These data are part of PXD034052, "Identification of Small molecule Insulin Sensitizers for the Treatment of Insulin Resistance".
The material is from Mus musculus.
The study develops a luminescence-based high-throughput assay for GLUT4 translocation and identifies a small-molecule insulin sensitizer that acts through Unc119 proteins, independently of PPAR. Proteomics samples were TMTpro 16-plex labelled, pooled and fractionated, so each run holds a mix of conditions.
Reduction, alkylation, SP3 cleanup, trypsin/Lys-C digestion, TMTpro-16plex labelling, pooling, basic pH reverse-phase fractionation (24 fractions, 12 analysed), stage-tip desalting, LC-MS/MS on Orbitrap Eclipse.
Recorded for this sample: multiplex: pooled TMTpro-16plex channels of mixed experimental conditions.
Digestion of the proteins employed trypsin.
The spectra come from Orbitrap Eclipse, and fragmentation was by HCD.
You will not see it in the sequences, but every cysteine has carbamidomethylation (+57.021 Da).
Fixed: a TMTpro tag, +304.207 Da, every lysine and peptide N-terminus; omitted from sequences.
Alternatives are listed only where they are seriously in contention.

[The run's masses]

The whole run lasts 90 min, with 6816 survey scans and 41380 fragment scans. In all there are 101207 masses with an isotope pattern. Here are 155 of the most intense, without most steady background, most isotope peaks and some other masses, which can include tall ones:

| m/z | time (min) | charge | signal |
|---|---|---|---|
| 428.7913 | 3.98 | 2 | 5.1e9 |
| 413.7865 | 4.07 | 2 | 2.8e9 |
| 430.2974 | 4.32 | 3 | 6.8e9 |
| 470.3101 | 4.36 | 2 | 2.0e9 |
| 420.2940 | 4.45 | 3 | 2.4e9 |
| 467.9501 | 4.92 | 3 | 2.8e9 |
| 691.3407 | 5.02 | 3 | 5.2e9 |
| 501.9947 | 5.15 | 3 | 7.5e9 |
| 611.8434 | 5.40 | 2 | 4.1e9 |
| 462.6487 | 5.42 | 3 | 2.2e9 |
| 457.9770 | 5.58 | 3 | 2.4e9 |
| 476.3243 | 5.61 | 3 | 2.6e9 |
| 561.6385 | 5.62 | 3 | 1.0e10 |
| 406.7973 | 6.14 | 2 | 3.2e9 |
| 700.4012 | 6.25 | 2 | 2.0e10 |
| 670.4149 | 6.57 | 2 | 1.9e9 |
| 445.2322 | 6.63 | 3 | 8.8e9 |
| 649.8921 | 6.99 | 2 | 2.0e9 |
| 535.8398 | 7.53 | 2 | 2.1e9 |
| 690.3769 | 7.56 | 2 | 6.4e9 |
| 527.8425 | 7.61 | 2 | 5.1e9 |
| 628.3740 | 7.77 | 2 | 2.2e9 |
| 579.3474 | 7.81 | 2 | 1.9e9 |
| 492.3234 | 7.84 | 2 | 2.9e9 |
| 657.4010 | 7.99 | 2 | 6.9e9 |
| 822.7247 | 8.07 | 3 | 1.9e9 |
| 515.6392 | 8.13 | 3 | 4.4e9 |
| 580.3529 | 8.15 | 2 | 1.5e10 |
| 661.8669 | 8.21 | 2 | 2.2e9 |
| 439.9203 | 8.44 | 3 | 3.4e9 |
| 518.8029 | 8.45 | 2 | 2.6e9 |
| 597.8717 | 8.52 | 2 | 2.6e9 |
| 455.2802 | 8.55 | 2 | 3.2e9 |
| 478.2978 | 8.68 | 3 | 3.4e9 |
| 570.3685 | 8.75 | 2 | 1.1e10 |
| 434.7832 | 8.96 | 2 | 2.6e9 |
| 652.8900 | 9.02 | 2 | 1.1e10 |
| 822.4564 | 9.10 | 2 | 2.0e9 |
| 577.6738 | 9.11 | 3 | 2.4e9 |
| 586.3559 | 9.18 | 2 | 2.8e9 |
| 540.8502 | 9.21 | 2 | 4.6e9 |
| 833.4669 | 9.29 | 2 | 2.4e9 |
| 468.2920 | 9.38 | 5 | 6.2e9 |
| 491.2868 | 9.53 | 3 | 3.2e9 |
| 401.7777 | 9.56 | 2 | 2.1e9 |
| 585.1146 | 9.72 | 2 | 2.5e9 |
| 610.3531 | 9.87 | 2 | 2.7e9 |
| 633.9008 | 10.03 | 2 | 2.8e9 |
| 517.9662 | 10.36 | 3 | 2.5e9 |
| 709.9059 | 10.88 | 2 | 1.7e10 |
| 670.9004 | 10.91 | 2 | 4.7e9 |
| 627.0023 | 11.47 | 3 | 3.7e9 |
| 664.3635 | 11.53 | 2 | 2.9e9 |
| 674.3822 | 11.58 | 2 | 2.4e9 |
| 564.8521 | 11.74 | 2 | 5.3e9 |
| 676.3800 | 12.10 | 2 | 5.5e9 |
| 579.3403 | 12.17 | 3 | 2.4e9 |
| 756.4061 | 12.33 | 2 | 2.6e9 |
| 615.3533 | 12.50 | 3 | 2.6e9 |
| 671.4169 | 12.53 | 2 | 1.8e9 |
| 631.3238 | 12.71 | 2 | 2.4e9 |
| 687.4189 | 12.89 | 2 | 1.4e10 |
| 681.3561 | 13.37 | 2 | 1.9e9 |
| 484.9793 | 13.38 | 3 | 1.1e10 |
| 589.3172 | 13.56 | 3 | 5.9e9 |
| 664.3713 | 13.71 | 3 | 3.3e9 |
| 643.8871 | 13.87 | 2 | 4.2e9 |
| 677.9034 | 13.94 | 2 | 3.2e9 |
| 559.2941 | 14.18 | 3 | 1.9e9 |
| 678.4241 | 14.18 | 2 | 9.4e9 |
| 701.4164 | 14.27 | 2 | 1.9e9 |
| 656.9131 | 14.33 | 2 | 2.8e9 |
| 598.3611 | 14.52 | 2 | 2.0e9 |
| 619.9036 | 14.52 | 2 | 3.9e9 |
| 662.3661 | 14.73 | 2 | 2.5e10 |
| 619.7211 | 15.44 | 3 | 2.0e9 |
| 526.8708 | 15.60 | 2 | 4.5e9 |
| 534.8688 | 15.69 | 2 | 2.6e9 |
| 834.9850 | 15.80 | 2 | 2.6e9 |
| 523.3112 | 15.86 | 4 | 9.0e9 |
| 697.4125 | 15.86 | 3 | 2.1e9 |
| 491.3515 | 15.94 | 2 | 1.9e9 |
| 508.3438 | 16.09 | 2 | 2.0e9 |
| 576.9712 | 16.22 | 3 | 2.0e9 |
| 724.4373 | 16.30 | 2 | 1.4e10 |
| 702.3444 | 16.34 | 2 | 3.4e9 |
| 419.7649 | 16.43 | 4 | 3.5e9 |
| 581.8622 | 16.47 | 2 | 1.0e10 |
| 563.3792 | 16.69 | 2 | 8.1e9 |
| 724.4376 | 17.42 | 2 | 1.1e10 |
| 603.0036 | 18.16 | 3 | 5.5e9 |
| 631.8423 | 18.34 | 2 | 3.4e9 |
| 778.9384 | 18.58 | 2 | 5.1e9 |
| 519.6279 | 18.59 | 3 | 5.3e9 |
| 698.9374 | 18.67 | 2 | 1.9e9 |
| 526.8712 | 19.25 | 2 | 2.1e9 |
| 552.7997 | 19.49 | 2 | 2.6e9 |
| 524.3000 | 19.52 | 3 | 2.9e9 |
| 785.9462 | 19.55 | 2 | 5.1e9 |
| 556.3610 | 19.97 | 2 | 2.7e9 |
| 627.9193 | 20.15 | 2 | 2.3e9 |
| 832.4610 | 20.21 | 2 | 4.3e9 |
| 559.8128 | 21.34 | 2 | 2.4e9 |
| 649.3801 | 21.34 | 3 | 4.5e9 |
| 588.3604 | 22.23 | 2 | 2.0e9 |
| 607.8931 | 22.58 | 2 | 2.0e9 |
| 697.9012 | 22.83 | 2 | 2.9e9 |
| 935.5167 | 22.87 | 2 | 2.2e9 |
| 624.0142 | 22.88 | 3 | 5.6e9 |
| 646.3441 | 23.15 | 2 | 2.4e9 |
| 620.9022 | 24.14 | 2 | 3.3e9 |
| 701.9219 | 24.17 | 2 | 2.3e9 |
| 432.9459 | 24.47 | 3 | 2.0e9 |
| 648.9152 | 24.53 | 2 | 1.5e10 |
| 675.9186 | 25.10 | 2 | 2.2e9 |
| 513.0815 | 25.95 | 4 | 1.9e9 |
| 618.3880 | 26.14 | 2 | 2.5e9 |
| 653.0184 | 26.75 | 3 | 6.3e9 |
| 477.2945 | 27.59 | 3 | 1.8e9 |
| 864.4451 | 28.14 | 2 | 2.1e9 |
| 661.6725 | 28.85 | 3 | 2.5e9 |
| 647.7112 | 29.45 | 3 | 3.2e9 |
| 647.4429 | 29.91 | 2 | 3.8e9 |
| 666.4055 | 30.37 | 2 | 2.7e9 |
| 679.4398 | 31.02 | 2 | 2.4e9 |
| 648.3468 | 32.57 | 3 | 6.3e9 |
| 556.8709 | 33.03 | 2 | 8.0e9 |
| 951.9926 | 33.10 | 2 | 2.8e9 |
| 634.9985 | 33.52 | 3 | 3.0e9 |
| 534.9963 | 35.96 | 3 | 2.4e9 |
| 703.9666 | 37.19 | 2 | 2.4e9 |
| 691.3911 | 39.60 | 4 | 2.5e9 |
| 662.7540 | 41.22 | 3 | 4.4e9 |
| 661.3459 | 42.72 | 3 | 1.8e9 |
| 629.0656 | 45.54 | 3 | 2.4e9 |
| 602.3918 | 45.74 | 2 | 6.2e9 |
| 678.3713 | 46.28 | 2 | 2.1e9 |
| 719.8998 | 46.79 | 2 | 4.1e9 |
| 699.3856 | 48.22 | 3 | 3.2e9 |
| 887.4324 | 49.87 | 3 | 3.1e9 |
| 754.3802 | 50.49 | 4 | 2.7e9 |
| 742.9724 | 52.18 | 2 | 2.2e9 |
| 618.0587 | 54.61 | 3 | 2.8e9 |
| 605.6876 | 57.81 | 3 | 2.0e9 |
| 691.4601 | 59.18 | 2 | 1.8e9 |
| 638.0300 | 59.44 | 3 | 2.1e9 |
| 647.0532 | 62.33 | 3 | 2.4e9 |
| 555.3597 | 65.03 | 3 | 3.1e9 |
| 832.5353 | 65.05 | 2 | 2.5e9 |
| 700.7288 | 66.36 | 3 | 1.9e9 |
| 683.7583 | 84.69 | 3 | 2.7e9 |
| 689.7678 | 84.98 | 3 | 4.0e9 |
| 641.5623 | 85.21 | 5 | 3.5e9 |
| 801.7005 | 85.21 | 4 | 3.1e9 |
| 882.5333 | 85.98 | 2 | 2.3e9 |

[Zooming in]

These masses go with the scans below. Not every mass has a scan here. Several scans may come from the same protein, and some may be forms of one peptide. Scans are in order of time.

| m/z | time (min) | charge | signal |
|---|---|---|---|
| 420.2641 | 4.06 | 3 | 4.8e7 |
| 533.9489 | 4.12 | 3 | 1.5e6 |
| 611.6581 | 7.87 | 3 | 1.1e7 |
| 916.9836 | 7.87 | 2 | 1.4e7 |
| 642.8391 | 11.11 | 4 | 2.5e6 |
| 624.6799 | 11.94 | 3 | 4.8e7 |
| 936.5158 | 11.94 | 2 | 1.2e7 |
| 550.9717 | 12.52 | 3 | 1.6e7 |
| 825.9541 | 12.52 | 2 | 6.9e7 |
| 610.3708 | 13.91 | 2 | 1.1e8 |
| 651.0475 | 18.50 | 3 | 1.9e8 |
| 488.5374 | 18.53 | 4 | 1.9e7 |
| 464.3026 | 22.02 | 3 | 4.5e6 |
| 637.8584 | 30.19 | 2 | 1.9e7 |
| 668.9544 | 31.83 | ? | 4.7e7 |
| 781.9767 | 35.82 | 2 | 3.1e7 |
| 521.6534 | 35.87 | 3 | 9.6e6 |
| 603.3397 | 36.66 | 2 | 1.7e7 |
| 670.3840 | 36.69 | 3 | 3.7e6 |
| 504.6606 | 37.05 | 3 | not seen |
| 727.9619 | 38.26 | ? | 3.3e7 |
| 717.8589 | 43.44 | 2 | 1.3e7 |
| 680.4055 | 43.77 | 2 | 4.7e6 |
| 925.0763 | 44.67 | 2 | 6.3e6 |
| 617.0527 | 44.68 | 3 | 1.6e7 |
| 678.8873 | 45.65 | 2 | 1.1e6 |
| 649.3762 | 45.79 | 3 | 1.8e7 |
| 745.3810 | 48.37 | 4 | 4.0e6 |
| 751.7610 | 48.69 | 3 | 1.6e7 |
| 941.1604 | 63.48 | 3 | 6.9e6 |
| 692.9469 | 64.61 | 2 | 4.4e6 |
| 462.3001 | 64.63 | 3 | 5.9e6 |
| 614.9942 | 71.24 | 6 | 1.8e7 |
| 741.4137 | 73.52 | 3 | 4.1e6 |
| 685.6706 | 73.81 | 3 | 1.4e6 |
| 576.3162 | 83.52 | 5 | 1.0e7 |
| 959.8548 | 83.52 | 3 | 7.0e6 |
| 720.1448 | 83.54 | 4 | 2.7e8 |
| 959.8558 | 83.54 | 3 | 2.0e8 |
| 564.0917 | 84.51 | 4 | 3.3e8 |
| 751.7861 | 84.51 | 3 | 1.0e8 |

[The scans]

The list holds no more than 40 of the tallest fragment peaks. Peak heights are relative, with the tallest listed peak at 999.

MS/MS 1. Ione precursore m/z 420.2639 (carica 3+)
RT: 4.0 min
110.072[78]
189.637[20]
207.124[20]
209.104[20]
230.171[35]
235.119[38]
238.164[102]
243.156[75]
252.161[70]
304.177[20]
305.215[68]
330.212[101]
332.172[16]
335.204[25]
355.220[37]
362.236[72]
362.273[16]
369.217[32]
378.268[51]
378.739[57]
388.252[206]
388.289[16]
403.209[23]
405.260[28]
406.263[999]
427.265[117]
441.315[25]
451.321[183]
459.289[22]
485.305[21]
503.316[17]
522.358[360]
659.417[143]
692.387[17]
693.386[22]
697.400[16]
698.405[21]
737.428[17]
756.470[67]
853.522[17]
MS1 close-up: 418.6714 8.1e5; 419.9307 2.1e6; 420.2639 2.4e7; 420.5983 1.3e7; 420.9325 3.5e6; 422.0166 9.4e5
Shortlist:
1. TPPIMGIII [uncertain, 50%]
2. none of these [uncertain, 50%]
Source protein: Autophagy-related protein 13 (Atg13, Q91YI1), if the peptide is right
Fragment annotation:
659.417: y6
756.470: y7
853.522: y8
406.263: b1
503.316: b2
485.305: b2-18
378.268: a1
305.215: intact tag

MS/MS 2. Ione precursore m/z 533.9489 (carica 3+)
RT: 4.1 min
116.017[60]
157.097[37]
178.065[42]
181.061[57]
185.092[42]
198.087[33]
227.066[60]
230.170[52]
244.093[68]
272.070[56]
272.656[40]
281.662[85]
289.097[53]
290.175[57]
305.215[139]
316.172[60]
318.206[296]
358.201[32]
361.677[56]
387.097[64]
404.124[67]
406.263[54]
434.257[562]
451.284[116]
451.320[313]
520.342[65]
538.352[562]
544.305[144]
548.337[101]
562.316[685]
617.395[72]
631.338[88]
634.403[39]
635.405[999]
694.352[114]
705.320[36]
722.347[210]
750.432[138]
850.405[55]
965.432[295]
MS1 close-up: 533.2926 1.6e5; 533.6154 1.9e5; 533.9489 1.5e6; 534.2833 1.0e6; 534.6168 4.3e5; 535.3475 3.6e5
Shortlist:
1. EQCQDPSK [secure, 99%]
Source protein: Nicastrin (Ncstn, P57716)
Fragment annotation:
451.320: y1
538.352: y2
635.405: y3
318.206: y3(2+)
750.432: y4
434.257: b1
562.316: b2
722.347: b3
850.405: b4
965.432: b5
520.342: y2-18
617.395: y3-18
544.305: b2-18
705.320: b3-17
406.263: a1
694.352: a3
157.097: internal PS-28
185.092: internal PS
244.093: internal QD
289.097: internal QC
404.124: internal CQD
305.215: intact tag

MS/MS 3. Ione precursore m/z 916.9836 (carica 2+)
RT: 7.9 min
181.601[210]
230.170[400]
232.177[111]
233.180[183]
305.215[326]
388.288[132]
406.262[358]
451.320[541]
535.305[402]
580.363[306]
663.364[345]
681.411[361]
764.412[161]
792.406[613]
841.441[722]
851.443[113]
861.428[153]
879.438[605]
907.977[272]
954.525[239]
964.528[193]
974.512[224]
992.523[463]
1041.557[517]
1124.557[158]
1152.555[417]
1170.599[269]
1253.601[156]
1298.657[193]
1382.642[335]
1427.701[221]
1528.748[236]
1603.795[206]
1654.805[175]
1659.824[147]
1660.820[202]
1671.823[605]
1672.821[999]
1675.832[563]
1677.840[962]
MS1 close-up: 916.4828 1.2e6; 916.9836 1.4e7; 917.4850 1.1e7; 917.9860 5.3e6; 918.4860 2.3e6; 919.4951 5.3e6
Shortlist:
1. TEQESLCTEK [secure, 99%]
Source protein: Nuclear autoantigenic sperm protein (Nasp, Q99MD9)
Fragment annotation:
451.320: y1
580.363: y2
681.411: y3
841.441: y4
954.525: y5
1041.557: y6
1170.599: y7
1298.657: y8
1427.701: y9
406.262: b1
535.305: b2
663.364: b3
792.406: b4
879.438: b5
992.523: b6
1152.555: b7
1253.601: b8
1382.642: b9
861.428: b5-18
974.512: b6-18
764.412: a4
851.443: a5
964.528: a6
1124.557: a7
907.977: p-18(2+)
305.215: intact tag

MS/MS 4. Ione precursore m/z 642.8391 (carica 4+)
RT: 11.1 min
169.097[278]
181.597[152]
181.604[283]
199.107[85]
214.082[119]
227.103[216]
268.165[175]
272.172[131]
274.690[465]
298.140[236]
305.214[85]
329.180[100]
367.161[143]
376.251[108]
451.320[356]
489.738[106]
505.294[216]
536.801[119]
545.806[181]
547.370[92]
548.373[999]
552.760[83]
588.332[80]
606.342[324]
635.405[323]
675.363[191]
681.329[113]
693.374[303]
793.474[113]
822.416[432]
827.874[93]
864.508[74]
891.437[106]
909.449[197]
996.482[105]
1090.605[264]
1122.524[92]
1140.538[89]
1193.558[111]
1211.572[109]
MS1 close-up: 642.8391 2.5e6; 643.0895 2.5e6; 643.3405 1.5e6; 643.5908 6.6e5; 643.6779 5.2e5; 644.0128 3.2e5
Shortlist:
1. AETSESSGSAPAVPEASASPK [secure, 99%]
Source protein: Methyl-CpG-binding protein 2 (Mecp2, Q9Z2D6)
Fragment annotation:
451.320: y1
548.373: y2
274.690: y2(2+)
635.405: y3
793.474: y5
864.508: y6
1090.605: y8
545.806: y8(2+)
376.251: b1
505.294: b2
606.342: b3
693.374: b4
822.416: b5
909.449: b6
996.482: b7
1140.538: b9
1211.572: b10
536.801: y8-18(2+)
588.332: b3-18
675.363: b4-18
891.437: b6-18
1122.524: b9-18
1193.558: b10-18
169.097: internal AP
199.107: internal PE-28
227.103: internal PE
268.165: internal PAV
298.140: internal PEA
305.214: intact tag

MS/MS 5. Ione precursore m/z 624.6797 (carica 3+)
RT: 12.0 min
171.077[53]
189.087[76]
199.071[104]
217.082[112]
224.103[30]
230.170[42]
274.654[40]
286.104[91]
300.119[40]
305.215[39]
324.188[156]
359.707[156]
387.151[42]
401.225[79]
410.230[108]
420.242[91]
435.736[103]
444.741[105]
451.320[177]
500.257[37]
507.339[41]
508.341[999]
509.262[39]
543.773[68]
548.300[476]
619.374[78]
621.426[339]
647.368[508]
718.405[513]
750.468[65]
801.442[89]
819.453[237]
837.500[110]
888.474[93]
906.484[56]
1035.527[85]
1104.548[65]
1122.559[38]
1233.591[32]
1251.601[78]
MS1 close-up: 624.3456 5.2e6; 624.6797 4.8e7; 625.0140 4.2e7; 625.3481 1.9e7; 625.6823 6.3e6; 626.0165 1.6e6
Shortlist:
1. DQVATSESELGK [secure, 99%]
Source protein: Nuclear autoantigenic sperm protein (Nasp, Q99MD9)
Fragment annotation:
451.320: y1
508.341: y2
621.426: y3
750.468: y4
837.500: y5
420.242: b1
548.300: b2
647.368: b3
718.405: b4
819.453: b5
906.484: b6
1035.527: b7
1122.559: b8
1251.601: b9
801.442: b5-18
888.474: b6-18
1104.548: b8-18
1233.591: b9-18
619.374: a3
171.077: internal TS-18
189.087: internal TS
199.071: internal SE-18
217.082: internal SE
305.215: intact tag

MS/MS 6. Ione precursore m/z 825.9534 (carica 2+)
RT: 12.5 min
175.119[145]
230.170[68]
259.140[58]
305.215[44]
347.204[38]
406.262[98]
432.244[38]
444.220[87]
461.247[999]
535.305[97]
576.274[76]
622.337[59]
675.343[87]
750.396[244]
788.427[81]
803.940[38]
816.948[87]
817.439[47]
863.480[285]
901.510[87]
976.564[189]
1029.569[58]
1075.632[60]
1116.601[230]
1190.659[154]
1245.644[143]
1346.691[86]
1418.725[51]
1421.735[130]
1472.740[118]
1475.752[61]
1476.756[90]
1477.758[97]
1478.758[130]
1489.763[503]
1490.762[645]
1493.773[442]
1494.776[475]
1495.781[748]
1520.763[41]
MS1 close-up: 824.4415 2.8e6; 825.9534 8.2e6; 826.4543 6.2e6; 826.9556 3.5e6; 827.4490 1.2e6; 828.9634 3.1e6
Shortlist:
1. TESQLIVDNATR [secure, 99%]
Source protein: DNA helicase B (Helb, Q6NVF4)
Fragment annotation:
175.119: y1
347.204: y3
461.247: y4
576.274: y5
675.343: y6
788.427: y7
901.510: y8
1029.569: y9
1116.601: y10
1245.644: y11
406.262: b1
535.305: b2
622.337: b3
750.396: b4
863.480: b5
976.564: b6
1075.632: b7
1190.659: b8
259.140: y2-17
444.220: y4-17
816.948: p-18(2+)
817.439: p-17(2+)
305.215: intact tag

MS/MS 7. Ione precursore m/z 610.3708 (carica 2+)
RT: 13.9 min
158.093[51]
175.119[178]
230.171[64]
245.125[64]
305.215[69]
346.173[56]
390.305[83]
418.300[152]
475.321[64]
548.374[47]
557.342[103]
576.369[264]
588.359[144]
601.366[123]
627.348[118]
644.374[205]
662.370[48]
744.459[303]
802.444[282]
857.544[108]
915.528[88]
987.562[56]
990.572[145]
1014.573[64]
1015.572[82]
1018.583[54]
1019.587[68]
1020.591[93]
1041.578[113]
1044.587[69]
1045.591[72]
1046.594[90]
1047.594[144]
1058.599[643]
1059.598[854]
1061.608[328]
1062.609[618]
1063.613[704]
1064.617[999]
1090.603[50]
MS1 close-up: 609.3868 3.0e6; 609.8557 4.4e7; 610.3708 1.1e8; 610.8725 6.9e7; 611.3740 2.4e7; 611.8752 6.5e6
Shortlist:
1. LGTPALTSR [secure, 99%]
Source protein: Serine hydroxymethyltransferase, cytosolic (Shmt1, P50431)
Fragment annotation:
175.119: y1
644.374: y6
802.444: y8
418.300: b1
475.321: b2
576.369: b3
744.459: b5
857.544: b6
158.093: y1-17
245.125: y2-17
346.173: y3-17
627.348: y6-17
390.305: a1
548.374: a3
601.366: p-18(2+)
305.215: intact tag

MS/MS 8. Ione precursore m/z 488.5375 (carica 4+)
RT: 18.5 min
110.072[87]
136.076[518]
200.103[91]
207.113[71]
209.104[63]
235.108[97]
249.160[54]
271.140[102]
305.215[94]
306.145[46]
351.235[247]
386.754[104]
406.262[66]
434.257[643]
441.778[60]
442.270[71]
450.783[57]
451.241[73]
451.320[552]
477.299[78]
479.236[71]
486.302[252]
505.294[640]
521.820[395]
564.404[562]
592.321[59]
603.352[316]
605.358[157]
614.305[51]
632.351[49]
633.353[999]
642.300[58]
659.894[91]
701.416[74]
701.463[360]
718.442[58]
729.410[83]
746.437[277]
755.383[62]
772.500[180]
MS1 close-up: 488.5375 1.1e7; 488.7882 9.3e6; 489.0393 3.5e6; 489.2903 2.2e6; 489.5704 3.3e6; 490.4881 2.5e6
Shortlist:
1. EAQLYAAQAHLK [secure, 99%]
Source protein: Nuclear autoantigenic sperm protein (Nasp, Q99MD9)
Fragment annotation:
451.320: y1
564.404: y2
701.463: y3
351.235: y3(2+)
772.500: y4
386.754: y4(2+)
450.783: y5(2+)
486.302: y6(2+)
521.820: y7(2+)
603.352: y8(2+)
659.894: y9(2+)
434.257: b1
505.294: b2
633.353: b3
746.437: b4
442.270: y5-17(2+)
729.410: b4-17
406.262: a1
477.299: a2
605.358: a3
718.442: a4
200.103: internal AQ
207.113: internal YA-28
209.104: internal AH
235.108: internal YA
271.140: internal AAQ
306.145: internal YAA
110.072: imm H
136.076: imm Y
305.215: intact tag

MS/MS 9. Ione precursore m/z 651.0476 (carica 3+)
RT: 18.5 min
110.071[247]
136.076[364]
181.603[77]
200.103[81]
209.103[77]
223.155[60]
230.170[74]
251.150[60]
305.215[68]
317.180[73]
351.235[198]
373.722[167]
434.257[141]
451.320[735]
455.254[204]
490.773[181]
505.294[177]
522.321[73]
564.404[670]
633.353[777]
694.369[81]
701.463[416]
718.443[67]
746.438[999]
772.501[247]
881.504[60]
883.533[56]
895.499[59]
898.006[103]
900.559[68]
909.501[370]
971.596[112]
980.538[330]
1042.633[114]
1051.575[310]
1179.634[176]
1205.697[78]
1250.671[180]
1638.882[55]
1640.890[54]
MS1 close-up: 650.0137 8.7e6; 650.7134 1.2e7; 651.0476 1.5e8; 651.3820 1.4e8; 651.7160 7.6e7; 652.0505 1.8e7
Same neutral mass as scan 8, in a different charge state and at about the same time. Recurring here: that scan's b2, b3, b4, y1, y2, y3, y3(2+) and y4.
Shortlist:
1. EAQLYAAQAHLK [secure, 99%]
Source protein: Nuclear autoantigenic sperm protein (Nasp, Q99MD9)
Fragment annotation:
451.320: y1
564.404: y2
701.463: y3
351.235: y3(2+)
772.501: y4
900.559: y5
971.596: y6
1042.633: y7
1205.697: y8
434.257: b1
505.294: b2
633.353: b3
746.438: b4
909.501: b5
980.538: b6
1051.575: b7
1179.634: b8
1250.671: b9
694.369: b10(2+)
883.533: y5-17
718.443: a4
881.504: a5
200.103: internal AQ
209.103: internal AH
223.155: internal HL-28
251.150: internal HL
110.071: imm H
136.076: imm Y
305.215: intact tag

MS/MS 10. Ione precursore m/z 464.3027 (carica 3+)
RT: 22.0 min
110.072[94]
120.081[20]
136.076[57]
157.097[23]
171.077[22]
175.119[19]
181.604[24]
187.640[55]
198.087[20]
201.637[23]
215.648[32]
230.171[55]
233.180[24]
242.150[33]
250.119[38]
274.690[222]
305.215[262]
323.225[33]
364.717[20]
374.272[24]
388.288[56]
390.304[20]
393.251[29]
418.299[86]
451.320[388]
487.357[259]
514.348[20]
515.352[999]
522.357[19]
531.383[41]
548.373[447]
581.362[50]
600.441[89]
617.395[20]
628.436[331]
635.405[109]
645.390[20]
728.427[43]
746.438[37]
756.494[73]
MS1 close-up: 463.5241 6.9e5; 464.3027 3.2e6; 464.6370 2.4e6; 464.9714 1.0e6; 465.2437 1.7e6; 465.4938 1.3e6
Shortlist:
1. PLLQSPK [favoured, 70%]
2. none of these [outside chance, 30%]
Fragment annotation:
451.320: y1
548.373: y2
274.690: y2(2+)
635.405: y3
515.352: b2
628.436: b3
756.494: b4
617.395: y3-18
746.438: y4-17
374.272: a1
487.357: a2
600.441: a3
242.150: internal LQ
305.215: intact tag

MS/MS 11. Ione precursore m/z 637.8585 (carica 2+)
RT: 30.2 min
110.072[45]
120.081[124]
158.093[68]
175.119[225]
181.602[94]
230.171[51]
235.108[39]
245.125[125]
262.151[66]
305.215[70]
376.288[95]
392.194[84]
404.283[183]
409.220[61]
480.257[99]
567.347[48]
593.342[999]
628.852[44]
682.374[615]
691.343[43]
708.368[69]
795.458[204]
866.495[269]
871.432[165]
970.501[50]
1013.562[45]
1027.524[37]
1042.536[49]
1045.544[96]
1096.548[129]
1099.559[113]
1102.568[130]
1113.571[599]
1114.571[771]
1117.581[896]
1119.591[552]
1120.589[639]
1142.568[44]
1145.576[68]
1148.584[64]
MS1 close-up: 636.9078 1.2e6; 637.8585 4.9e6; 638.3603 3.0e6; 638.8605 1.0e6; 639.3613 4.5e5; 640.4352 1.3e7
Shortlist:
1. VYDIAFSR [secure, 99%]
Source protein: DDB1- and CUL4-associated factor 7 (Dcaf7, P61963)
Fragment annotation:
175.119: y1
262.151: y2
409.220: y3
480.257: y4
593.342: y5
708.368: y6
871.432: y7
404.283: b1
567.347: b2
682.374: b3
795.458: b4
866.495: b5
1013.562: b6
158.093: y1-17
245.125: y2-17
392.194: y3-17
691.343: y6-17
376.288: a1
628.852: p-18(2+)
235.108: internal FS
120.081: imm F
305.215: intact tag

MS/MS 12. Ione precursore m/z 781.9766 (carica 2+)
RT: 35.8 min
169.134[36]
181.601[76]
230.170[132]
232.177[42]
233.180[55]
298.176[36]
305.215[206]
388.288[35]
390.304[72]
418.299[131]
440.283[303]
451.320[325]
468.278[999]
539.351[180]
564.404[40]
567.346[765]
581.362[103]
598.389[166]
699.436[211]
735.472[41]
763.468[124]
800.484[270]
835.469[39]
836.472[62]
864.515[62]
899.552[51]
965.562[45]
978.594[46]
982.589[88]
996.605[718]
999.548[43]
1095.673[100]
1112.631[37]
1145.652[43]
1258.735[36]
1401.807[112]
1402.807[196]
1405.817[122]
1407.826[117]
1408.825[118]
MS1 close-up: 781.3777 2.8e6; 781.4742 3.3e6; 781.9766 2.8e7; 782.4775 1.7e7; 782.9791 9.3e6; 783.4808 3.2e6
Shortlist:
1. YVPVTTFK [secure, 99%]
Source protein: Large ribosomal subunit protein eL31 (Rpl31, P62900)
Fragment annotation:
451.320: y1
598.389: y2
699.436: y3
800.484: y4
899.552: y5
996.605: y6
1095.673: y7
468.278: b1
567.346: b2
763.468: b4
864.515: b5
965.562: b6
1112.631: b7
581.362: y2-17
978.594: y6-18
440.283: a1
539.351: a2
735.472: a4
298.176: internal PVT
305.215: intact tag

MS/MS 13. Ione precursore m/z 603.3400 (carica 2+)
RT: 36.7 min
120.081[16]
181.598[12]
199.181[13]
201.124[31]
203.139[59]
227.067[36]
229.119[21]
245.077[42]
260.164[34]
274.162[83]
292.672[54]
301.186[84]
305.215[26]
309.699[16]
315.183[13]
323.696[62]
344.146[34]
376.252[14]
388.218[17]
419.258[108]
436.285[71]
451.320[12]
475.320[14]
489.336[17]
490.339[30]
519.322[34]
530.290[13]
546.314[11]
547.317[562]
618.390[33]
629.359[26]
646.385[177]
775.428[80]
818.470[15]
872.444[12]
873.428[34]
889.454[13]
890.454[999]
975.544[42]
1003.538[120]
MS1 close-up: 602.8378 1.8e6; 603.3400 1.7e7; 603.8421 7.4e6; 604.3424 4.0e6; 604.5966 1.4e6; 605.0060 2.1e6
Shortlist:
1. NQVEDLLA [secure, 99%]
Source protein: Nicastrin (Ncstn, P57716)
Fragment annotation:
203.139: y2
419.258: b1
547.317: b2
646.385: b3
775.428: b4
890.454: b5
1003.538: b6
530.290: b2-17
629.359: b3-17
872.444: b5-18
873.428: b5-17
519.322: a2
618.390: a3
975.544: a6
201.124: internal VE-28
227.067: internal ED-18
229.119: internal VE
245.077: internal ED
344.146: internal VED
305.215: intact tag

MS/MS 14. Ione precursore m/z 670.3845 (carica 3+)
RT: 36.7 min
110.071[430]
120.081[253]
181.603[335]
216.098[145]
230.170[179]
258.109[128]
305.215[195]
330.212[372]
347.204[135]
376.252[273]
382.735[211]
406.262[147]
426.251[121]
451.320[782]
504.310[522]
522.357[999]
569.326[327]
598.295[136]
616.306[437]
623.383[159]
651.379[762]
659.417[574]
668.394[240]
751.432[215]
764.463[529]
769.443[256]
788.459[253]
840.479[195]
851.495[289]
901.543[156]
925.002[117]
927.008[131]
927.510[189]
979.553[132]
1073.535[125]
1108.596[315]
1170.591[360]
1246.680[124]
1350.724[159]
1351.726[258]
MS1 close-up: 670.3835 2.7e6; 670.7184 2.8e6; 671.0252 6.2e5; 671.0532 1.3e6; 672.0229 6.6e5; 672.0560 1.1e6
Shortlist:
1. AQFLSQELEHAK [secure, 99%]
Source protein: Filamin A-interacting protein 1-like (Filip1l, Q6P6L0)
Fragment annotation:
451.320: y1
522.357: y2
659.417: y3
330.212: y3(2+)
788.459: y4
901.543: y5
376.252: b1
504.310: b2
651.379: b3
764.463: b4
851.495: b5
979.553: b6
1108.596: b7
1350.724: b9
623.383: a3
216.098: internal SQ
258.109: internal QE
110.071: imm H
120.081: imm F
305.215: intact tag
1351.726: b9 13C

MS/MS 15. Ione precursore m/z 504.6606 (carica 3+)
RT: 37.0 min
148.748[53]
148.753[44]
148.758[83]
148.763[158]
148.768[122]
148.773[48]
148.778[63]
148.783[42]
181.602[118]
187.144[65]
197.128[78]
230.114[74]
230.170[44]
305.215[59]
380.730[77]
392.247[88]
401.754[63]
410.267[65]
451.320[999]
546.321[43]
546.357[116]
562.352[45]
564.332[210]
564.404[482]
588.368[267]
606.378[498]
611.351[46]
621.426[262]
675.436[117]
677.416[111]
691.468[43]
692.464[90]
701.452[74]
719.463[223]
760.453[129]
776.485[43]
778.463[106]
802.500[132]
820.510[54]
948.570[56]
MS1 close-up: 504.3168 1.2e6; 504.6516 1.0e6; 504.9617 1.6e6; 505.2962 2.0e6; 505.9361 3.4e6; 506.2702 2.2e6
Shortlist:
1. SLTLTQLK [secure, 99%]
Source protein: Metal cation symporter ZIP14 (Slc39a14, Q75N73)
Fragment annotation:
451.320: y1
564.404: y2
692.464: y3
392.247: b1
606.378: b3
719.463: b4
820.510: b5
948.570: b6
675.436: y3-17
776.485: y4-17
588.368: b3-18
701.452: b4-18
802.500: b5-18
691.468: a4
230.114: internal TQ
305.215: intact tag

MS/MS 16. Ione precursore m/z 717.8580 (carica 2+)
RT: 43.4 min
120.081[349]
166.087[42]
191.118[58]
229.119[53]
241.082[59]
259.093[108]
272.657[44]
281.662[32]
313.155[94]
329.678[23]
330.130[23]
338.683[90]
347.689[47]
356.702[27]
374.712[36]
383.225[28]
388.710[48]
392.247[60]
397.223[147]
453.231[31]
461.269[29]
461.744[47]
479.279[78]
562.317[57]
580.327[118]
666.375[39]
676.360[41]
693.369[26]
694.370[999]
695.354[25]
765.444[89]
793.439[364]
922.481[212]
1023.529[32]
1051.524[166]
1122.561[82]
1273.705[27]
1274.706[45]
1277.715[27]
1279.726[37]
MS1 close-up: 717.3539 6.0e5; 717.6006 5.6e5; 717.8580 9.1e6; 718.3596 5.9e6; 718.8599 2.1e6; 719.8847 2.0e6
Shortlist:
1. SSTNVEEAFF [secure, 99%]
Source protein: Ras-related protein Rab-8B (Rab8b, P61028)
Fragment annotation:
166.087: y1
313.155: y2
392.247: b1
479.279: b2
580.327: b3
694.370: b4
793.439: b5
922.481: b6
1051.524: b7
1122.561: b8
461.269: b2-18
562.317: b3-18
676.360: b4-18
666.375: a4
765.444: a5
1023.529: a7
229.119: internal VE
241.082: internal EE-18
259.093: internal EE
330.130: internal EEA
120.081: imm F

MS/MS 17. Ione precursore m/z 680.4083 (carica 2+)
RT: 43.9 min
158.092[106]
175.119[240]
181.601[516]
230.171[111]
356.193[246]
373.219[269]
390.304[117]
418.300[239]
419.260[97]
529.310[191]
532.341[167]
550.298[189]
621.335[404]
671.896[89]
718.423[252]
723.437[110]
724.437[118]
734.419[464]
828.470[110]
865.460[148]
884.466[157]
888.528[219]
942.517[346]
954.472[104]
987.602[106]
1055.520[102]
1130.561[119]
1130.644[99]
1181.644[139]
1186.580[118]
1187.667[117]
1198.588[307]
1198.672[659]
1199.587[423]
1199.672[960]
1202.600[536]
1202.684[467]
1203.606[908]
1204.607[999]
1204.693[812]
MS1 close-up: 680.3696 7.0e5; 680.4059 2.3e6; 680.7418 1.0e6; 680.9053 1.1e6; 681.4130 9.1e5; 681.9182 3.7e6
Shortlist:
1. LNWIGVPTR [secure, 99%]
Source protein: 6-phosphofructo-2-kinase/fructose-2,6-bisphosphatase 4 (Pfkfb4, Q6DTY7)
Fragment annotation:
175.119: y1
373.219: y3
529.310: y5
828.470: y7
942.517: y8
418.300: b1
532.341: b2
718.423: b3
888.528: b5
987.602: b6
158.092: y1-17
356.193: y3-17
390.304: a1
671.896: p-17(2+)

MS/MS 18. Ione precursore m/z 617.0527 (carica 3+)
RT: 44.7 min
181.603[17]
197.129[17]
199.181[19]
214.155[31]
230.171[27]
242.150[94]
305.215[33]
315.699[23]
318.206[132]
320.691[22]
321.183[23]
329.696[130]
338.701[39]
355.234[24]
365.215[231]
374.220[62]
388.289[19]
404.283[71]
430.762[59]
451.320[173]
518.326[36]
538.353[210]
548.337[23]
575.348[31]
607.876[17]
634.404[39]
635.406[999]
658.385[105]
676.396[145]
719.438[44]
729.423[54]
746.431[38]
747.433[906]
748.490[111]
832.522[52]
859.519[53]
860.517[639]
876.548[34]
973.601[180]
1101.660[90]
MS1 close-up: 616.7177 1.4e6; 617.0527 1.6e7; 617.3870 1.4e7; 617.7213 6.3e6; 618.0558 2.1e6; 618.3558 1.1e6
Shortlist:
1. VNGTAIIQLPSK [secure, 99%]
Source protein: Large ribosomal subunit protein uL2m (Mrpl2, Q9D773)
Fragment annotation:
451.320: y1
538.353: y2
635.406: y3
318.206: y3(2+)
748.490: y4
876.548: y5
404.283: b1
518.326: b2
575.348: b3
676.396: b4
747.433: b5
860.517: b6
973.601: b7
1101.660: b8
859.519: y5-17
658.385: b4-18
729.423: b5-18
719.438: a5
832.522: a6
214.155: internal IQ-28
242.150: internal IQ
355.234: internal IIQ
305.215: intact tag

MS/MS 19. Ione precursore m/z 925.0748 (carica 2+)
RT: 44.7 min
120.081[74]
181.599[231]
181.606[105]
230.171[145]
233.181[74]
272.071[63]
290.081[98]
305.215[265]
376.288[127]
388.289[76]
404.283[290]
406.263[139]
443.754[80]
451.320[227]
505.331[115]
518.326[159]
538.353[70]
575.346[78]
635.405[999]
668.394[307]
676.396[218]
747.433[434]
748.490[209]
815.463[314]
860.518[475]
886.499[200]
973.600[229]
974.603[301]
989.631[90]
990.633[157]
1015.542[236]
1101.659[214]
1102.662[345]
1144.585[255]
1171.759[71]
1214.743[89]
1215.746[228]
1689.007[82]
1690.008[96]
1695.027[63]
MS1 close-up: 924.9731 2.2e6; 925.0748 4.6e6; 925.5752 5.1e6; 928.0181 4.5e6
Same neutral mass as scan 18, at another charge and at about the same time. Shared peaks include scan 18's b5, b6, b7, b8, y1, y2, y3 and y4.
Shortlist:
1. VNGTAIIQLPSK [secure, 99%]
Source protein: Large ribosomal subunit protein uL2m (Mrpl2, Q9D773)
Fragment annotation:
451.320: y1
538.353: y2
635.405: y3
748.490: y4
989.631: y6
404.283: b1
518.326: b2
575.346: b3
676.396: b4
747.433: b5
860.518: b6
973.600: b7
1101.659: b8
1214.743: b9
376.288: a1
305.215: intact tag

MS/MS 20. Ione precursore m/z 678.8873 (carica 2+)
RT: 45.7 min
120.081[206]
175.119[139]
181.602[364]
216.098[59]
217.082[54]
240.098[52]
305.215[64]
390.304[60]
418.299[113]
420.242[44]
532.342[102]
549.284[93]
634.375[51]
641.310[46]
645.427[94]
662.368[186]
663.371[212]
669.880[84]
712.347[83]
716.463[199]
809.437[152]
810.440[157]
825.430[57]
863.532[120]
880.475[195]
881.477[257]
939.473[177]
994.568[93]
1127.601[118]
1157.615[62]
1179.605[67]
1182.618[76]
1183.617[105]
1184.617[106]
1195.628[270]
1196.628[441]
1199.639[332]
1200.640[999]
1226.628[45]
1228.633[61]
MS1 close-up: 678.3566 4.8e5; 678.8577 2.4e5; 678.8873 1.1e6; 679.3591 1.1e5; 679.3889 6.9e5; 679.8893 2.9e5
Shortlist:
1. INLAFMSTR [secure, 99%]
Source protein: Autophagy-related protein 13 (Atg13, Q91YI1)
Fragment annotation:
175.119: y1
641.310: y5
712.347: y6
825.430: y7
939.473: y8
418.299: b1
532.342: b2
645.427: b3
716.463: b4
863.532: b5
994.568: b6
390.304: a1
669.880: p-18(2+)
120.081: imm F
305.215: intact tag

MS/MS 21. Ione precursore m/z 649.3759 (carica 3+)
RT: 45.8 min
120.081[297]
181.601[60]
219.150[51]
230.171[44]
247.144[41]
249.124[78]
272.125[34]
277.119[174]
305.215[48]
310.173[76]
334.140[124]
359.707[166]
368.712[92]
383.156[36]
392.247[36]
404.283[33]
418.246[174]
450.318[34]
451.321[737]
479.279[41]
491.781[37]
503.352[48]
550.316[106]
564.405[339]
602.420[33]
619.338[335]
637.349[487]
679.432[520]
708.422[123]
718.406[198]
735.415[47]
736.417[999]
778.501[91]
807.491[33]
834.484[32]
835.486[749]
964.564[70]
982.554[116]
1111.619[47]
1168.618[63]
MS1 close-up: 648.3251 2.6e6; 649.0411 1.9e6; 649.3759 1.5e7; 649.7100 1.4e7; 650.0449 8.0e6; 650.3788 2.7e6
Shortlist:
1. SSASVVFEGVDIK [secure, 99%]
Source protein: Sterol-4-alpha-carboxylate 3-dehydrogenase, decarboxylating (Nsdhl, Q9R1J0)
Fragment annotation:
451.321: y1
564.405: y2
679.432: y3
778.501: y4
964.564: y6
392.247: b1
479.279: b2
550.316: b3
637.349: b4
736.417: b5
835.486: b6
982.554: b7
1168.618: b9
619.338: b4-18
718.406: b5-18
708.422: a5
807.491: a6
219.150: internal VF-28
247.144: internal VF
249.124: internal FE-28
272.125: internal GVD
277.119: internal FE
334.140: internal FEG
120.081: imm F
305.215: intact tag

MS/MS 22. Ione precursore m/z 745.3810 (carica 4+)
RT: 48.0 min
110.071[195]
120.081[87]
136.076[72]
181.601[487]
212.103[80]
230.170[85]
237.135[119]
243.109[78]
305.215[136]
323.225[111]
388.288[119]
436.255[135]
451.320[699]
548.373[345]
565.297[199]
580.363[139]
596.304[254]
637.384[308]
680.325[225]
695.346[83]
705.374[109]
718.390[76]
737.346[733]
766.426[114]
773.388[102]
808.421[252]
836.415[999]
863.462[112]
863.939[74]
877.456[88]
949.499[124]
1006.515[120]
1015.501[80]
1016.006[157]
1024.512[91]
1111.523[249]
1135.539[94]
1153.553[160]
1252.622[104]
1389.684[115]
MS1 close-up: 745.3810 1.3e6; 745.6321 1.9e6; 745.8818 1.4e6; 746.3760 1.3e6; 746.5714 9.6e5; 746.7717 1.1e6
Shortlist:
1. MEN[+0.9840]GVLGNALEGVHVEEEEGEK [secure, 99%]
Source protein: Nuclear autoantigenic sperm protein (Nasp, Q99MD9)
Fragment annotation:
451.320: y1
580.363: y2
637.384: y3
766.426: y4
1024.512: y6
1153.553: y7
1252.622: y8
1389.684: y9
695.346: y9(2+)
773.388: y11(2+)
1015.501: y16(2+)
436.255: b1
565.297: b2
680.325: b3
737.346: b4
836.415: b5
949.499: b6
1006.515: b7
863.939: b14(2+)
877.456: y5-18
1135.539: y7-18
808.421: a5
237.135: internal VH
243.109: internal GNA
110.071: imm H
305.215: intact tag
1016.006: y16(2+) 13C

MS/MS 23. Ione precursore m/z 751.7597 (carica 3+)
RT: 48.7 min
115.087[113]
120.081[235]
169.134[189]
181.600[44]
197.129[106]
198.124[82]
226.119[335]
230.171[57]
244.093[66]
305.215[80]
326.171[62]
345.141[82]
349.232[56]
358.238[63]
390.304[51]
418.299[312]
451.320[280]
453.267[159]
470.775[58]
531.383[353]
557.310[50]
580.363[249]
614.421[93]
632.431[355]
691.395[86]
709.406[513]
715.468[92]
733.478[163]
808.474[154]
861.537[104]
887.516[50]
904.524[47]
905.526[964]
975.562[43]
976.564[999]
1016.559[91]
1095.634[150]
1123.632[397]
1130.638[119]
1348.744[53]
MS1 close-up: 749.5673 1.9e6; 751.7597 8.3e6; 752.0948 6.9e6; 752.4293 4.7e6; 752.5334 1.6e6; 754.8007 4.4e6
Shortlist:
1. LLTTQDFPQPVEEK [secure, 99%]
Source protein: Ubiquinol-cytochrome c reductase complex assembly factor 1 (Uqcc1, Q9CWU6)
Fragment annotation:
451.320: y1
580.363: y2
709.406: y3
808.474: y4
905.526: y5
453.267: y5(2+)
1130.638: y7
418.299: b1
531.383: b2
632.431: b3
733.478: b4
861.537: b5
976.564: b6
1123.632: b7
1348.744: b9
691.395: y3-18
887.516: y5-18
1016.559: y6-17
557.310: y7-17(2+)
614.421: b3-18
715.468: b4-18
390.304: a1
1095.634: a7
169.134: internal PV-28
197.129: internal PV
198.124: internal PQ-28
226.119: internal PQ
244.093: internal QD
326.171: internal PVE
345.141: internal TQD
120.081: imm F
305.215: intact tag

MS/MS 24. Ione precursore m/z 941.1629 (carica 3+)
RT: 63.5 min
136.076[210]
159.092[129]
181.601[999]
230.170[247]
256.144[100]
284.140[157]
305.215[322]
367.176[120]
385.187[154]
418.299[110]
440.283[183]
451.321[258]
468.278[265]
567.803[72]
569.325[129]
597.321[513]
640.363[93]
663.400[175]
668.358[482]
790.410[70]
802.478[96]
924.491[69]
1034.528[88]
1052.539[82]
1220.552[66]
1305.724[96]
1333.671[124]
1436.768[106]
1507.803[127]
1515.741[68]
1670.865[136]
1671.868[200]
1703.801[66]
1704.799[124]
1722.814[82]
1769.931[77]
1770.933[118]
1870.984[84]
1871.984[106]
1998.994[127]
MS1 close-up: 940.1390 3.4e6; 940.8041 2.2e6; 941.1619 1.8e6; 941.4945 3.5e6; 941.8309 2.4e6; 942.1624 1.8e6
Shortlist:
1. YEAPWTVYAMNWSVRPDK [secure, 99%]
Source protein: DDB1- and CUL4-associated factor 7 (Dcaf7, P61963)
Fragment annotation:
451.321: y1
663.400: y3
1305.724: y8
1436.768: y9
1507.803: y10
1670.865: y11
1769.931: y12
1870.984: y13
468.278: b1
597.321: b2
668.358: b3
1052.539: b6
802.478: y4-17
1034.528: b6-18
440.283: a1
569.325: a2
640.363: a3
256.144: internal PW-28
284.140: internal PW
367.176: internal PWT-18
385.187: internal PWT
136.076: imm Y
159.092: imm W
305.215: intact tag
1671.868: y11 13C
1770.933: y12 13C
1871.984: y13 13C

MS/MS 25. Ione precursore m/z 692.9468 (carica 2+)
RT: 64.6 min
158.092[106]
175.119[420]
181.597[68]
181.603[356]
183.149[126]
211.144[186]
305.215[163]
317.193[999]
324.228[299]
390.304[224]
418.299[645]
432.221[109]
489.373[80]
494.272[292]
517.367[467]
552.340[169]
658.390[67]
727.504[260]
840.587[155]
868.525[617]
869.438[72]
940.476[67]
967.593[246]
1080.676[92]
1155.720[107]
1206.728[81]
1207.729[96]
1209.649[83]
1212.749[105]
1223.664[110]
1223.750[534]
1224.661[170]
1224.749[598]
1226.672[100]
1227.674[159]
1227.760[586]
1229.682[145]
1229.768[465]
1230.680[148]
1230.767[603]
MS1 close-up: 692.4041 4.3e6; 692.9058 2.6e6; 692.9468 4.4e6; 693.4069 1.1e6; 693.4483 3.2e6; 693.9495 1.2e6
Shortlist:
1. LVPILIDAAR [secure, 99%]
Source protein: Sterol-4-alpha-carboxylate 3-dehydrogenase, decarboxylating (Nsdhl, Q9R1J0)
Fragment annotation:
175.119: y1
317.193: y3
432.221: y4
658.390: y6
868.525: y8
967.593: y9
418.299: b1
517.367: b2
727.504: b4
840.587: b5
158.092: y1-17
390.304: a1
489.373: a2
183.149: internal PI-28
211.144: internal PI
324.228: internal PIL
552.340: internal PILID
305.215: intact tag

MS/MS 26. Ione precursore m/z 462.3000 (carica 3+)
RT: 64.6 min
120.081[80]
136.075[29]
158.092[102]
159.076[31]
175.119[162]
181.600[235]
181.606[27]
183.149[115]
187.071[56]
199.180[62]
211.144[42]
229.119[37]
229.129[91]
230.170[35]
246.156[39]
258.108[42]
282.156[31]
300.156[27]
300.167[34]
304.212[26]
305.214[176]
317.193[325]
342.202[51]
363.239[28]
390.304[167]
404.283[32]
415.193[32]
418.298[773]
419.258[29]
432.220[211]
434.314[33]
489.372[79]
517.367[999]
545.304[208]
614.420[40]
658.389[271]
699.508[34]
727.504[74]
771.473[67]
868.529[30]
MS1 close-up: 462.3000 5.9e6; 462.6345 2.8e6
The same neutral mass as scan 25, at another charge and at about the same time. Shared peaks include scan 25's b1, b2, b4, y1, y3, y4, y6 and y8.
Shortlist:
1. LVPILIDAAR [secure, 99%]
Source protein: Sterol-4-alpha-carboxylate 3-dehydrogenase, decarboxylating (Nsdhl, Q9R1J0)
Fragment annotation:
175.119: y1
246.156: y2
317.193: y3
432.220: y4
545.304: y5
658.389: y6
771.473: y7
868.529: y8
418.298: b1
517.367: b2
614.420: b3
727.504: b4
158.092: y1-17
229.129: y2-17
300.167: y3-17
415.193: y4-17
390.304: a1
489.372: a2
699.508: a4
159.076: internal DA-28
183.149: internal PI-28
187.071: internal DA
211.144: internal PI
229.119: internal ID
258.108: internal DAA
300.156: internal IDA
342.202: internal LID
305.214: intact tag

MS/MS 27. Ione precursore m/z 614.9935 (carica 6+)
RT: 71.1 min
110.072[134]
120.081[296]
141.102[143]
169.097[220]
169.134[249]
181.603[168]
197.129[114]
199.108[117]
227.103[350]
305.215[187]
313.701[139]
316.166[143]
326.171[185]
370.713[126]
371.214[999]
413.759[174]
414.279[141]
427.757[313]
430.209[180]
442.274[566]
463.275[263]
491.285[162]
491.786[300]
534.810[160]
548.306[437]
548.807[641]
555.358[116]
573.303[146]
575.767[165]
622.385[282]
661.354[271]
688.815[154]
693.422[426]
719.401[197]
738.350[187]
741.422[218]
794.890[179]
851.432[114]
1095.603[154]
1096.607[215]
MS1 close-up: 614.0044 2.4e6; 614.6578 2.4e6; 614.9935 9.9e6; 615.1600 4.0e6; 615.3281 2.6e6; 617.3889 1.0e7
Shortlist: no confident match

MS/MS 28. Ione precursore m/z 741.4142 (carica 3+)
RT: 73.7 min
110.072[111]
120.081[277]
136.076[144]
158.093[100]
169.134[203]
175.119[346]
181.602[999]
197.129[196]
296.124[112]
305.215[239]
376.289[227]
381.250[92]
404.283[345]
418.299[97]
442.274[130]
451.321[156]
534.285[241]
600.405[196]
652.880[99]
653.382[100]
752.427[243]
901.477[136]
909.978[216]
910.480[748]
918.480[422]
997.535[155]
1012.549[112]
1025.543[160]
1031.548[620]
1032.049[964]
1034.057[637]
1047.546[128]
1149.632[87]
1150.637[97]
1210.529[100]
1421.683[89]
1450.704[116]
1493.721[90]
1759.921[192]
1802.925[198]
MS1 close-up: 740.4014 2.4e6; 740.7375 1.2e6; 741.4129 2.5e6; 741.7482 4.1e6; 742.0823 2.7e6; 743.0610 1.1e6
Shortlist: none found

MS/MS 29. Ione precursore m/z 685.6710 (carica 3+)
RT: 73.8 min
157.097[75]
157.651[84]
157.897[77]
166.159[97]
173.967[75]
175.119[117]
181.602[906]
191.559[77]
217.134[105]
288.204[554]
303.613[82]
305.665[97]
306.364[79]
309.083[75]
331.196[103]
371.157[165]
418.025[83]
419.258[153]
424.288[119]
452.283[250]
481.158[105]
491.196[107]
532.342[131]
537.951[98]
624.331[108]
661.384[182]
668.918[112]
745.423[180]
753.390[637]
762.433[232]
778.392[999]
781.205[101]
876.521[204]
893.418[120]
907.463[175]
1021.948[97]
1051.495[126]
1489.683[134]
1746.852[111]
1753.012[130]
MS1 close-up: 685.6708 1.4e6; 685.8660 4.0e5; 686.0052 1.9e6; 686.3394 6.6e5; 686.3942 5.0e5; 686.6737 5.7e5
Shortlist:
1. FWDPGPSADPFMDLR [secure, 99%]
Source protein: ATP-binding cassette sub-family A member 7 (Abca7, Q91V24)
Fragment annotation:
175.119: y1
288.204: y2
778.392: y6
893.418: y7
1051.495: y9
452.283: b1
753.390: b3
907.463: b5
424.288: a1
371.157: internal PSAD
491.196: internal DPFM

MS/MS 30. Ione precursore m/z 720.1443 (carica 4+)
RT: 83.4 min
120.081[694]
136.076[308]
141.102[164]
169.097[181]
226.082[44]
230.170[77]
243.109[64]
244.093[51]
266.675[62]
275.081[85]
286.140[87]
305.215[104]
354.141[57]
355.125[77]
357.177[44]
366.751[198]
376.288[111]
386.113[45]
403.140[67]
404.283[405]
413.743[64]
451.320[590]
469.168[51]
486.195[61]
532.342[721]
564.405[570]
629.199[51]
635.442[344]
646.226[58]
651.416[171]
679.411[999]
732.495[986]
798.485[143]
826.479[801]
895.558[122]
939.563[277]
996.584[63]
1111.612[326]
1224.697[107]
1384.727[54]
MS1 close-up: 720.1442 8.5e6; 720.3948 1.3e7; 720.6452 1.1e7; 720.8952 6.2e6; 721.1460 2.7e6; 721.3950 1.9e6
Shortlist:
1. VQFFIGDLCNQQDLYPALK [secure, 99%]
Source protein: Sterol-4-alpha-carboxylate 3-dehydrogenase, decarboxylating (Nsdhl, Q9R1J0)
Fragment annotation:
451.320: y1
564.405: y2
635.442: y3
732.495: y4
366.751: y4(2+)
895.558: y5
404.283: b1
532.342: b2
679.411: b3
826.479: b4
939.563: b5
996.584: b6
1111.612: b7
1224.697: b8
1384.727: b9
376.288: a1
651.416: a3
798.485: a4
141.102: internal PA-28
169.097: internal PA
243.109: internal NQ
244.093: internal QD
275.081: internal CN
286.140: internal IGD
357.177: internal QDL
403.140: internal CNQ
486.195: internal NQQD
120.081: imm F
136.076: imm Y
305.215: intact tag

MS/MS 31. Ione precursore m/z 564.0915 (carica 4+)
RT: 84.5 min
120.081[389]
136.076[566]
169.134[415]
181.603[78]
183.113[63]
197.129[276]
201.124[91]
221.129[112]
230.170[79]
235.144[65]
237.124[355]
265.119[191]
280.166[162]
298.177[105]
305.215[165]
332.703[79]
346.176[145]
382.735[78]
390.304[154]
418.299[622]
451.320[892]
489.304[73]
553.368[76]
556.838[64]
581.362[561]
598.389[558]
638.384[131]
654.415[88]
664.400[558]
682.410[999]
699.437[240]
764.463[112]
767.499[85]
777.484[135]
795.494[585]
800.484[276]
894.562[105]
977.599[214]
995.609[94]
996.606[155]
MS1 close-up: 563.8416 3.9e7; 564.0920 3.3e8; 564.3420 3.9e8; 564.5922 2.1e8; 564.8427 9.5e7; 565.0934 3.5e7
Against scan 12, the neutral mass is about 690.40 Da heavier. Shared peaks include that scan's y1, y2, y3, y4 and y6.
Shortlist:
1. LYTLVTYVPVTTFK [secure, 99%]
Source protein: Large ribosomal subunit protein eL31 (Rpl31, P62900)
Fragment annotation:
451.320: y1
598.389: y2
699.437: y3
800.484: y4
996.606: y6
418.299: b1
581.362: b2
682.410: b3
795.494: b4
894.562: b5
995.609: b6
664.400: b3-18
777.484: b4-18
977.599: b6-18
390.304: a1
553.368: a2
654.415: a3
767.499: a4
169.134: internal VP-28
183.113: internal VT-18
197.129: internal VP
201.124: internal VT
237.124: internal YT-28
265.119: internal YT
280.166: internal PVT-18
298.177: internal PVT
120.081: imm F
136.076: imm Y
305.215: intact tag

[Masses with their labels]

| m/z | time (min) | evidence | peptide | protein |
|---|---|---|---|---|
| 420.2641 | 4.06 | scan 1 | TPPIMGIII (uncertain) | Atg13, if the peptide is right |
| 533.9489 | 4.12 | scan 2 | EQCQDPSK | Ncstn |
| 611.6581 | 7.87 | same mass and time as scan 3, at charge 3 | TEQESLCTEK | Nasp |
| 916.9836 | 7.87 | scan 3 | TEQESLCTEK | Nasp |
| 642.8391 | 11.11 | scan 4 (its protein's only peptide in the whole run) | AETSESSGSAPAVPEASASPK | Mecp2 (rests on one peptide) |
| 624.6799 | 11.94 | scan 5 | DQVATSESELGK | Nasp |
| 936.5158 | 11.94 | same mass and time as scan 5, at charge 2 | DQVATSESELGK | Nasp |
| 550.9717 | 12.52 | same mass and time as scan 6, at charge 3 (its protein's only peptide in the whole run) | TESQLIVDNATR | Helb (rests on one peptide) |
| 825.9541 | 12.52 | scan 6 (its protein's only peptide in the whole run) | TESQLIVDNATR | Helb (rests on one peptide) |
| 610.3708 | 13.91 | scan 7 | LGTPALTSR | Shmt1 |
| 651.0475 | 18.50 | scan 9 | EAQLYAAQAHLK | Nasp |
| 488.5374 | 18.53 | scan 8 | EAQLYAAQAHLK | Nasp |
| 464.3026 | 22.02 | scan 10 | PLLQSPK (uncertain) | - |
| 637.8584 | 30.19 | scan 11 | VYDIAFSR | Dcaf7 |
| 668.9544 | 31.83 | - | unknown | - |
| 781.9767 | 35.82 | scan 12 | YVPVTTFK | Rpl31 |
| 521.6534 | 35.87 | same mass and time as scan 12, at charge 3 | YVPVTTFK | Rpl31 |
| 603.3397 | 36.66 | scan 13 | NQVEDLLA | Ncstn |
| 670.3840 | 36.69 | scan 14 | AQFLSQELEHAK | Filip1l |
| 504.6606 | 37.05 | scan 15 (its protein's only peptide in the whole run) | SLTLTQLK | Slc39a14 (rests on one peptide) |
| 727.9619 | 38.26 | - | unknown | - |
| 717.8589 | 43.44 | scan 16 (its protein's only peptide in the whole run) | SSTNVEEAFF | Rab8b (rests on one peptide) |
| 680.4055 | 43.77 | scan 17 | LNWIGVPTR | Pfkfb4 |
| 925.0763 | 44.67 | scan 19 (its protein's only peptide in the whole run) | VNGTAIIQLPSK | Mrpl2 (rests on one peptide) |
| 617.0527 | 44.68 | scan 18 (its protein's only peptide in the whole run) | VNGTAIIQLPSK | Mrpl2 (rests on one peptide) |
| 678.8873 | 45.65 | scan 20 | INLAFMSTR | Atg13 |
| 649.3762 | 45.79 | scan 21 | SSASVVFEGVDIK | Nsdhl |
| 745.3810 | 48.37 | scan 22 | MEN[+0.9840]GVLGNALEGVHVEEEEGEK | Nasp |
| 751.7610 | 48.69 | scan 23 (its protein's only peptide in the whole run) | LLTTQDFPQPVEEK | Uqcc1 (rests on one peptide) |
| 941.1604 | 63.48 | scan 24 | YEAPWTVYAMNWSVRPDK | Dcaf7 |
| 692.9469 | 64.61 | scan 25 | LVPILIDAAR | Nsdhl |
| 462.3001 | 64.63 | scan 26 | LVPILIDAAR | Nsdhl |
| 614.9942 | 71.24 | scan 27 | unknown | - |
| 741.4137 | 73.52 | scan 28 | unknown | - |
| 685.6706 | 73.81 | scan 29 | FWDPGPSADPFMDLR | Abca7 |
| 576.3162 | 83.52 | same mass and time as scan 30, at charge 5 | VQFFIGDLCNQQDLYPALK | Nsdhl |
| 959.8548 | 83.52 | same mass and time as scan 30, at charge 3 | VQFFIGDLCNQQDLYPALK | Nsdhl |
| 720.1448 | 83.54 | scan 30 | VQFFIGDLCNQQDLYPALK | Nsdhl |
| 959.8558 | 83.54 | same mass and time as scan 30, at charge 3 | VQFFIGDLCNQQDLYPALK | Nsdhl |
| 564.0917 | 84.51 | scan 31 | LYTLVTYVPVTTFK | Rpl31 |
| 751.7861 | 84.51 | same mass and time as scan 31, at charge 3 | LYTLVTYVPVTTFK | Rpl31 |

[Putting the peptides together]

- Scans 2 and 13: 2 peptides of Nicastrin (Ncstn, P57716). These scans cover residues 391-398 and 583-590 of its 708 residues.
- Scans 3, 5, 8, 9 and 22: 4 peptides of Nuclear autoantigenic sperm protein (Nasp, Q99MD9). These scans cover residues 101-122, 230-239, 314-325 and 522-533 of its 773 residues.
- Scans 11 and 24: 2 peptides of DDB1- and CUL4-associated factor 7 (Dcaf7, P61963). These scans cover residues 13-30 and 177-184 of its 342 residues.
- Scans 12 and 31: 2 peptides of Large ribosomal subunit protein eL31 (Rpl31, P62900). These scans cover residues 102-115 of its 125 residues.
- Scans 21, 25, 26 and 30: 3 peptides of Sterol-4-alpha-carboxylate 3-dehydrogenase, decarboxylating (Nsdhl, Q9R1J0). These scans cover residues 67-85, 133-145 and 200-209 of its 362 residues.